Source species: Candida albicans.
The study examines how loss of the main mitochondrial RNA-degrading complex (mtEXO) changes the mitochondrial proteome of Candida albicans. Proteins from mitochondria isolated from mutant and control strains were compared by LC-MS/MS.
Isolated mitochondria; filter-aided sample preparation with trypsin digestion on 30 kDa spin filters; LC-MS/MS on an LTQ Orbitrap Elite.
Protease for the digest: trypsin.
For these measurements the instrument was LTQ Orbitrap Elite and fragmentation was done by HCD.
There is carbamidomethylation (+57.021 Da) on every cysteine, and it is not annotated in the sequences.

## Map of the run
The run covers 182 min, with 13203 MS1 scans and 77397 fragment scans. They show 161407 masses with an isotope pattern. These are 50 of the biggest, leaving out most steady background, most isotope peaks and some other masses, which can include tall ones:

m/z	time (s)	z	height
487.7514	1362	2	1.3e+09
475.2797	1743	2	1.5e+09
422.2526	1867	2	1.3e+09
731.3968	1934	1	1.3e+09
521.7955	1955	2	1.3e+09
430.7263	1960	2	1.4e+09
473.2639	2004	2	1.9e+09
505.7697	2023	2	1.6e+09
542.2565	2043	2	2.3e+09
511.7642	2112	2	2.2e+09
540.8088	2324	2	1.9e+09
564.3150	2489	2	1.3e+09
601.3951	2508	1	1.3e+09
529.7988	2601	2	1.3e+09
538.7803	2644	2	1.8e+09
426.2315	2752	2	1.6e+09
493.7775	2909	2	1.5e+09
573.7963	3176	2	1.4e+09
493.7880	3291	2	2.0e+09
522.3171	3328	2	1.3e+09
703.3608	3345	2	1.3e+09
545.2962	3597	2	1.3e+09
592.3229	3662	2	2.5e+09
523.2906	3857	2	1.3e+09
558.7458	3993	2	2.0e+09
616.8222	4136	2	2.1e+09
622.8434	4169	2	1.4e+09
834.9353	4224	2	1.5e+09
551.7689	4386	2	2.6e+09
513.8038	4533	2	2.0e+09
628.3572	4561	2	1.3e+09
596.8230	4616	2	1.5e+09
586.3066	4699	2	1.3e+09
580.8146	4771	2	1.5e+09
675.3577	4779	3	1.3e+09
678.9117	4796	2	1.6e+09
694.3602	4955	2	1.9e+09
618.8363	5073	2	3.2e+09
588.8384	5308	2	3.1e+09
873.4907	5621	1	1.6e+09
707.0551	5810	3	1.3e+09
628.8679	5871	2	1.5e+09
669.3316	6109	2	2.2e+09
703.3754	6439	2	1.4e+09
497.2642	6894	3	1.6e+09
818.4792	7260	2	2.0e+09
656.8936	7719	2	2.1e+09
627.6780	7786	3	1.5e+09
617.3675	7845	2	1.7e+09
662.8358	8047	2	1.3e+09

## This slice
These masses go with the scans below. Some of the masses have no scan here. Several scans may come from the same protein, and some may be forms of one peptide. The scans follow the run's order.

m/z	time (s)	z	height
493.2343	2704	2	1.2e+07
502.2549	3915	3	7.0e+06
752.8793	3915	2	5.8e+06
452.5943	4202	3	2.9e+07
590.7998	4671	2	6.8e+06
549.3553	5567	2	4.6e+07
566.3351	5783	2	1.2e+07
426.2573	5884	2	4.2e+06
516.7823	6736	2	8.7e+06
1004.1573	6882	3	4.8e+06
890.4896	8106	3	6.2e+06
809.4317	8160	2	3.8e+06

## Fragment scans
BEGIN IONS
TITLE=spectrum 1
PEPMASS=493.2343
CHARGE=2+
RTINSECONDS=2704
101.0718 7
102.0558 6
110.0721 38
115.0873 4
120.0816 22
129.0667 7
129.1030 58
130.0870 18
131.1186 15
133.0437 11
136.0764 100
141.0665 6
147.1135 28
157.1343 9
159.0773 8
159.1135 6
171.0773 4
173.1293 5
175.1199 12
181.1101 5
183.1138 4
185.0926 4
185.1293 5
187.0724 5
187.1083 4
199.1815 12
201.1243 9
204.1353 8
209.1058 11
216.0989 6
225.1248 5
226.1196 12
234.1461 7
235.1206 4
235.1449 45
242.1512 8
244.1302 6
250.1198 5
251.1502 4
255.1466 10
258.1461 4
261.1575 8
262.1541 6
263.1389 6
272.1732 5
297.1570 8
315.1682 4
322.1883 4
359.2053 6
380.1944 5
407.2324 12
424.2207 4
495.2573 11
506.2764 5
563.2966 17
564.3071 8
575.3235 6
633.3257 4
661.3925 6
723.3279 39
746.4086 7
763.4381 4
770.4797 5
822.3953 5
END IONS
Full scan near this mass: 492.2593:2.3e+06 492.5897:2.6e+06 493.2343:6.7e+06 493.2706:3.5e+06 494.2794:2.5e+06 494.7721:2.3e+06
Peptide matches: {"YVCGFSPR": "confident, 99%"}
From: DNA replication licensing factor MCM6 (MCM6, A0A1D8PS48)
Peak assignments:
ion	m/z
y1	175.1199
y2	272.1732
y3	359.2053
y4	506.2764
y5	563.2966
y6	723.3279
y7	822.3953
b2	263.1389
y2-NH3	255.1466
a2	235.1449
immonium F	120.0816
immonium C(cam)	133.0437
immonium Y	136.0764

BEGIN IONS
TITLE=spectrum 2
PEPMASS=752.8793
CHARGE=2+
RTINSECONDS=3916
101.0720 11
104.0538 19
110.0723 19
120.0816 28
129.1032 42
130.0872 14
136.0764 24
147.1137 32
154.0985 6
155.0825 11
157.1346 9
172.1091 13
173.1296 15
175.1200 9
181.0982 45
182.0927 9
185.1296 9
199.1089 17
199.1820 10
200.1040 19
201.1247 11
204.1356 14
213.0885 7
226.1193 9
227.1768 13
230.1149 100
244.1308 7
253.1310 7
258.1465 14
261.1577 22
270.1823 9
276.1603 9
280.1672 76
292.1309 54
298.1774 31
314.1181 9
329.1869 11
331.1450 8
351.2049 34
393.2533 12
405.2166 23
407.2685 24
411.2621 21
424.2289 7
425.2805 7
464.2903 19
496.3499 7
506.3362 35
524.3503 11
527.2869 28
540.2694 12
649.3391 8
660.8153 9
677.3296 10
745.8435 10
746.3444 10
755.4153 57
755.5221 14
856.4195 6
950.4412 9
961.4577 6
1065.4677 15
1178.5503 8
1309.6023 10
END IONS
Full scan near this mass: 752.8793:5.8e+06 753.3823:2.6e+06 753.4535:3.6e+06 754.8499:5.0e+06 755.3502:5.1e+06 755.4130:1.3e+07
Peptide matches: {"LAFGACHVASMVNK": "fairly confident, 90%"}
From: DNA replication licensing factor MCM6 (MCM6, A0A1D8PS48)
Peak assignments:
ion	m/z
y1	147.1137
y2	261.1577
y6	649.3391
y12^2+	660.8153
b2	185.1296
b8	856.4195
y1-H2O	129.1032
y1-NH3	130.0872
y2-NH3	244.1308
a2	157.1346
immonium M	104.0538
immonium H	110.0723
immonium F	120.0816

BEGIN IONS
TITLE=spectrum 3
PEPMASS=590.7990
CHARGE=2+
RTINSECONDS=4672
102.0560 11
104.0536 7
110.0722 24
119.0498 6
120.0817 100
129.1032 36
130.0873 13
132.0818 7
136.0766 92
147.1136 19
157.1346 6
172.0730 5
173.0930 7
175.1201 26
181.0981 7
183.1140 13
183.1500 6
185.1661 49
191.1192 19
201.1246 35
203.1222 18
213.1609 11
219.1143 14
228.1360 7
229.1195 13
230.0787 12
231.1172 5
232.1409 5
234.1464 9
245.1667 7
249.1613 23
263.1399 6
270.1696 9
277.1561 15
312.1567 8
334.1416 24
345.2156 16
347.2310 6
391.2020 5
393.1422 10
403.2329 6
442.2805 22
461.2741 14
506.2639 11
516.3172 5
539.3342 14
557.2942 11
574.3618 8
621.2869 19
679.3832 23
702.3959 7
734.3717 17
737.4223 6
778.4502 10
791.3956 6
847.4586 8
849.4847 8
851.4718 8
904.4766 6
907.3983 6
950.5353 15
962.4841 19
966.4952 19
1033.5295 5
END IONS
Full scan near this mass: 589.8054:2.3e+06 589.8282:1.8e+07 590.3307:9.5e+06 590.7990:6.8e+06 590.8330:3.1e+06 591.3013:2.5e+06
Peptide matches: {"FADLIDETTR": "confident, 99%"}
From: Hydroxymethylglutaryl-CoA synthase (ERG13, A0A1D8PTW6)
Peak assignments:
ion	m/z
y1	175.1201
y4	506.2639
y5	621.2869
y6	734.3717
y7	847.4586
y8	962.4841
y9	1033.5295
b2	219.1143
b3	334.1416
a2	191.1192
immonium E	102.0560
immonium F	120.0817
Probably co-isolated: VLDNYINLSK (2+), giving y1 147.1136, b2 213.1609, y2 234.1464, y3 347.2310, y4 461.2741, y5 574.3618, y6 737.4223, y7 851.4718, y8 966.4952

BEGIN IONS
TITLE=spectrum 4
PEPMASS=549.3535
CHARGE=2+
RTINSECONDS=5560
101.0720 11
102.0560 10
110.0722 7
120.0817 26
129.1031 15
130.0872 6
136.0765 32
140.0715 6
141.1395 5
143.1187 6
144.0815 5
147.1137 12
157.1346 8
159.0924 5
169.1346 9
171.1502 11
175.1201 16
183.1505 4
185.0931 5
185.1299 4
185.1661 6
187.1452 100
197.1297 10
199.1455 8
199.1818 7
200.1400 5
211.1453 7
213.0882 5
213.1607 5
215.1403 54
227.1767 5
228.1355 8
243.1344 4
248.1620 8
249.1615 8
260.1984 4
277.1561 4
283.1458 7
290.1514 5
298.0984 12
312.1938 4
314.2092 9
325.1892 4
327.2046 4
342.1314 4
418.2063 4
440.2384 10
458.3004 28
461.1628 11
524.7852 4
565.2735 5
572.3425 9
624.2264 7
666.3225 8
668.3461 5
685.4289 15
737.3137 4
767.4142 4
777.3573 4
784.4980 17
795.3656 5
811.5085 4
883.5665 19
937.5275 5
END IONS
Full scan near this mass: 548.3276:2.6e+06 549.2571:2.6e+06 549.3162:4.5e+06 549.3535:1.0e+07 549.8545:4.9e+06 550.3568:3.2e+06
Peptide matches: {"TLVVLNPLTK": "confident, 99%"}
From: Protein YIP (TIP1, Q5AK69)
Peak assignments:
ion	m/z
y1	147.1137
y2	248.1620
y4	458.3004
y5	572.3425
y6	685.4289
y7	784.4980
y8	883.5665
b2	215.1403
b3	314.2092
y1-H2O	129.1031
y1-NH3	130.0872
b2-H2O	197.1297
a2	187.1452
int. VV-CO	171.1502
int. PL-CO	183.1505
int. LV-CO	185.1661
int. VV	199.1455
int. LN-CO	200.1400
int. PL	211.1453
int. LV	213.1607
int. LN	228.1355
int. PLT	312.1938
int. LNP	325.1892
int. VLN	327.2046

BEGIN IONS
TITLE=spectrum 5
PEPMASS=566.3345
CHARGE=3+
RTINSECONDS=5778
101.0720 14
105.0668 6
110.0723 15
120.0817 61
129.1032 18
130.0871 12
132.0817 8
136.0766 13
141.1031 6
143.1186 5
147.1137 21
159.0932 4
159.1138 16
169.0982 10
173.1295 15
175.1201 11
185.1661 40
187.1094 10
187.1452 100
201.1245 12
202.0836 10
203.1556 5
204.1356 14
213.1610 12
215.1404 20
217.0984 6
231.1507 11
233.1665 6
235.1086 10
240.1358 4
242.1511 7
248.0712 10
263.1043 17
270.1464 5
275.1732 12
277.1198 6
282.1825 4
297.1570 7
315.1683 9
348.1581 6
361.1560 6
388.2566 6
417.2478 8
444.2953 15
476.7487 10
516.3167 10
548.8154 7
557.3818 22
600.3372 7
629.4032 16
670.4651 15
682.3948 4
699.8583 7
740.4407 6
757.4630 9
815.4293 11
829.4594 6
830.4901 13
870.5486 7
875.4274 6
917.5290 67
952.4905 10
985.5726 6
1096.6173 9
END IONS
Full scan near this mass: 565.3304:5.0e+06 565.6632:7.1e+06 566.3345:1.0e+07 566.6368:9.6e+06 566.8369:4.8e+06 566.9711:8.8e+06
Peptide matches: {"LVNSIAPAVFGHEVIK picked at isotope +3": "leaning, 70%"}
From: DNA replication licensing factor MCM6 (MCM6, A0A1D8PS48), if the peptide is right
Peak assignments:
ion	m/z
y1	147.1137
y6	682.3948
y7	829.4594
y10	1096.6173
y10^2+	548.8154
b2	213.1610
y1-H2O	129.1032
y1-NH3	130.0871
a2	185.1661
int. APA	240.1358
int. IAP	282.1825
int. NSI-H2O	297.1570
int. NSI	315.1683
immonium H	110.0723
immonium F	120.0817

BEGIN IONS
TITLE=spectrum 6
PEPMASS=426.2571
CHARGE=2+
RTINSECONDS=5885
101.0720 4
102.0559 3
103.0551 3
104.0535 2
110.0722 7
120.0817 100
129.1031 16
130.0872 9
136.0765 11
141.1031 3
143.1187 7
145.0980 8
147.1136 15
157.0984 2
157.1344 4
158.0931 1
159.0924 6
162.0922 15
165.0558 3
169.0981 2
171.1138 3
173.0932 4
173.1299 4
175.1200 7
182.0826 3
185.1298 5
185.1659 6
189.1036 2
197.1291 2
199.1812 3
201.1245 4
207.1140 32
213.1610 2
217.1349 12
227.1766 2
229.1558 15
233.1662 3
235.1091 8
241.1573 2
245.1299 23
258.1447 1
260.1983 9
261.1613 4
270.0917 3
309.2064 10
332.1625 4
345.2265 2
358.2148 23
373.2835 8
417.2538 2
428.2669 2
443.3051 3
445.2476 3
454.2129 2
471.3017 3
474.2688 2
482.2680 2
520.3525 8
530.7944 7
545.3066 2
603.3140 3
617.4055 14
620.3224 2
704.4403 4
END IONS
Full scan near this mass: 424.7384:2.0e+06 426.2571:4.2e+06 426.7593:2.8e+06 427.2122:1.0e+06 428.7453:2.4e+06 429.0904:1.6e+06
Peptide matches: {"FSPFLLK": "confident, 99%"}
From: DNA replication licensing factor MCM6 (MCM6, A0A1D8PS48)
Peak assignments:
ion	m/z
y1	147.1136
y2	260.1983
y3	373.2835
y4	520.3525
y5	617.4055
y5^2+	309.2064
y6	704.4403
b2	235.1091
b3	332.1625
y1-H2O	129.1031
y1-NH3	130.0872
a2	207.1140
prec-H2O^2+	417.2538
int. LL-CO	199.1812
int. PF-CO	217.1349
int. LL	227.1766
int. FL-CO	233.1662
int. PF	245.1299
int. FL	261.1613
int. PFL	358.2148
int. SPFL	445.2476
int. PFLL	471.3017
immonium F	120.0817

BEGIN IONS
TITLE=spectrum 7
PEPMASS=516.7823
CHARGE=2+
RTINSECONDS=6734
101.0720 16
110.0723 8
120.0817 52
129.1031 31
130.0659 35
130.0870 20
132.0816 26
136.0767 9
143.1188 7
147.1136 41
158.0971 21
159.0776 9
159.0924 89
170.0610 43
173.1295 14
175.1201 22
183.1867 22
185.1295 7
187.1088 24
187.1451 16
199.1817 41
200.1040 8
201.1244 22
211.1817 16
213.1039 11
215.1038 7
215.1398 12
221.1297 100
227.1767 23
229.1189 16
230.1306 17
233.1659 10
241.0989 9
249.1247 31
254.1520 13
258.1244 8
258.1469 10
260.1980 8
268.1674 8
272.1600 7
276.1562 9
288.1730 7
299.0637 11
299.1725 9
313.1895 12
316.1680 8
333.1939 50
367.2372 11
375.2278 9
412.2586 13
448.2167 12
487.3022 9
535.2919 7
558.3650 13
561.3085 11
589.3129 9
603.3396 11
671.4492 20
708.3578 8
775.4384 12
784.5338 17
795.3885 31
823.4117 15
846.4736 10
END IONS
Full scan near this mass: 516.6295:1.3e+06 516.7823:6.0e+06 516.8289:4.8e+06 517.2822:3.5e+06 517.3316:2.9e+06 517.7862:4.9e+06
Peptide matches: {"WATIIDWK": "confident, 99%"}
From: Initiation-specific alpha-1,6-mannosyltransferase (OCH1, Q5A4E3)
Peak assignments:
ion	m/z
y1	147.1136
y2	333.1939
y3	448.2167
y4	561.3085
y6	775.4384
y7	846.4736
b2	258.1244
y1-H2O	129.1031
y1-NH3	130.0870
y2-NH3	316.1680
a2	230.1306
immonium W	159.0924

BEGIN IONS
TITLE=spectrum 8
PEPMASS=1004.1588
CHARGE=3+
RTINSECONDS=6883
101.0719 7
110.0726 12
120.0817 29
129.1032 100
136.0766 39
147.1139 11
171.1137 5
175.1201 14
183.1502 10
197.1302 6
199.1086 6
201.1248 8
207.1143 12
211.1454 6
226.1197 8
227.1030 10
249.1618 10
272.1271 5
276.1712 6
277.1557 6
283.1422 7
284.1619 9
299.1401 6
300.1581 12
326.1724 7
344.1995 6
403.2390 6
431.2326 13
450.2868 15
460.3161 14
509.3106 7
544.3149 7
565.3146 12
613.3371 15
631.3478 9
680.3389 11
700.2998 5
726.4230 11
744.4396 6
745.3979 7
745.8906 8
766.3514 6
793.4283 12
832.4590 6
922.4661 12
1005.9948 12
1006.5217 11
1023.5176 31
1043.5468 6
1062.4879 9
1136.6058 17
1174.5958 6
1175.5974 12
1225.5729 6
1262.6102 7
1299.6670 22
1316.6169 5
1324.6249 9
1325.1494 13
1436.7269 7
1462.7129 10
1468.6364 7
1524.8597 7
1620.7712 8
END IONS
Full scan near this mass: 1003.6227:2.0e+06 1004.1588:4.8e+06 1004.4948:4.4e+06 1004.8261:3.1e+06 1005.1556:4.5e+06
Peptide matches: {"SFKPQGSTDNLSQGTYYLTEIDDKFR": "confident, 99%"}
From: Hydroxymethylglutaryl-CoA synthase (ERG13, A0A1D8PTW6)
Peak assignments:
ion	m/z
y1	175.1201
y3	450.2868
y4	565.3146
y5	680.3389
y6	793.4283
y7	922.4661
y8	1023.5176
y9	1136.6058
y10	1299.6670
y11	1462.7129
y13	1620.7712
y23^2+	1324.6249
b10	1062.4879
b11	1175.5974
b12	1262.6102
b15-NH3^2+	766.3514
a2	207.1143
int. PQG	283.1422
immonium Q	101.0719
immonium F	120.0817
immonium Y	136.0766

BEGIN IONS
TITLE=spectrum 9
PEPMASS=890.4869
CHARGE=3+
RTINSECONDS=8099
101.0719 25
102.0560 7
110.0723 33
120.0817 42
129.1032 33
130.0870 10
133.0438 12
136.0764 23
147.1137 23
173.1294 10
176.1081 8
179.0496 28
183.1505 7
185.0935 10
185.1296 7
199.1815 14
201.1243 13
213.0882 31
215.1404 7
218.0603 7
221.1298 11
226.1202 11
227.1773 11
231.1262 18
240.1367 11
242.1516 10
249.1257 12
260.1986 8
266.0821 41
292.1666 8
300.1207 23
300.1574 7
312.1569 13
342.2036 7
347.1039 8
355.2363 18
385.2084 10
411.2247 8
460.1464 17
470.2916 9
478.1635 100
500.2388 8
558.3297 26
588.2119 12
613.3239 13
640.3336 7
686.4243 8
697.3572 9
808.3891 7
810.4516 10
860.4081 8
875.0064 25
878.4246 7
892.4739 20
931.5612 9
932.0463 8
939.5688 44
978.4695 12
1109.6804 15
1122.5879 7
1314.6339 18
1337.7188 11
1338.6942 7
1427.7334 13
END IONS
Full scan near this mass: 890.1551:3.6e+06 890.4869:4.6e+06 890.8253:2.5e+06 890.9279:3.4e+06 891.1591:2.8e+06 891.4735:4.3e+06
Peptide matches: {"FTGCEIVIPDVSQLGLPGVKPQSVK picked at isotope +1": "fairly confident, 90%"}
From: DNA replication licensing factor MCM6 (MCM6, A0A1D8PS48)
Peak assignments:
ion	m/z
y1	147.1137
y5	558.3297
y6	686.4243
y9	939.5688
y9^2+	470.2916
y11	1109.6804
y17^2+	875.0064
y18^2+	931.5612
b2	249.1257
y1-H2O	129.1032
y1-NH3	130.0870
a2	221.1298
int. PDV	312.1569
int. EIV	342.2036
int. GCE	347.1039
int. PDVSQL	640.3336
immonium Q	101.0719
immonium E	102.0560
immonium F	120.0817
immonium C(cam)	133.0438

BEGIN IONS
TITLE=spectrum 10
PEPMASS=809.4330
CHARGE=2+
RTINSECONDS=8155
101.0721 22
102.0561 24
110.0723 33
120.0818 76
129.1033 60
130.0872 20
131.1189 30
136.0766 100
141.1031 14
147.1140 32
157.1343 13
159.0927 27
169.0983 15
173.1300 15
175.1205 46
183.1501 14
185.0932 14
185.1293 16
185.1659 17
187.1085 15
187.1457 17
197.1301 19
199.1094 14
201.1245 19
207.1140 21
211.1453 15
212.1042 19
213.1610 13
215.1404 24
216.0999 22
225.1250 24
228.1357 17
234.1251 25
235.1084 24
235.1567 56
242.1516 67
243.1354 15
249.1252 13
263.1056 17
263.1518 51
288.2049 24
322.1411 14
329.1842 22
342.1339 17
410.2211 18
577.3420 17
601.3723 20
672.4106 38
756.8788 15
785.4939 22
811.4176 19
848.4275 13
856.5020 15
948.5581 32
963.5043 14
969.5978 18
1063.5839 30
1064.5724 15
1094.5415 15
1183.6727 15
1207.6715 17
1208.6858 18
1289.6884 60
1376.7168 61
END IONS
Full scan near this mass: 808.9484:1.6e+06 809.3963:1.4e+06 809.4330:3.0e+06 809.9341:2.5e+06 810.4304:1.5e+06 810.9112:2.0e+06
Peptide matches: {"IQSPEDYLAAIELR": "confident, 99%"}
From: Hydroxymethylglutaryl-CoA synthase (ERG13, A0A1D8PTW6)
Peak assignments:
ion	m/z
y1	175.1205
y2	288.2049
y5	601.3723
y6	672.4106
y7	785.4939
y8	948.5581
y9	1063.5839
y11	1289.6884
y12	1376.7168
b2	242.1516
b3	329.1842
b2-NH3	225.1250
int. PED	342.1339
immonium Q	101.0721
immonium E	102.0561
immonium Y	136.0766

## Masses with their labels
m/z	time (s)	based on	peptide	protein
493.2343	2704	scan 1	YVCGFSPR	MCM6
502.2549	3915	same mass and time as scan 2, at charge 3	LAFGACHVASMVNK	MCM6
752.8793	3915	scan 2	LAFGACHVASMVNK	MCM6
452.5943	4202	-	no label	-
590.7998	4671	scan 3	FADLIDETTR	ERG13
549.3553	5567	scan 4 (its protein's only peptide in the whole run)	TLVVLNPLTK	TIP1 (rests on one peptide)
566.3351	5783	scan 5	LVNSIAPAVFGHEVIK picked at isotope +3 (uncertain)	MCM6, if the peptide is right
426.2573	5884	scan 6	FSPFLLK	MCM6
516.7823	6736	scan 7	WATIIDWK	OCH1
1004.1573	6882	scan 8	SFKPQGSTDNLSQGTYYLTEIDDKFR	ERG13
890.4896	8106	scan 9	FTGCEIVIPDVSQLGLPGVKPQSVK picked at isotope +1	MCM6
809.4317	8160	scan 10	IQSPEDYLAAIELR	ERG13

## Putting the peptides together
- Scans 1, 2, 6 and 9: 4 peptides of DNA replication licensing factor MCM6 (MCM6, A0A1D8PS48). These scans cover residues 146-152, 324-348, 375-388 and 488-495 of its 880 residues. Scan 5 may belong here too.
- Scans 3, 8 and 10: 3 peptides of Hydroxymethylglutaryl-CoA synthase (ERG13, A0A1D8PTW6). These scans cover residues 276-285, 398-411 and 419-444 of its 451 residues.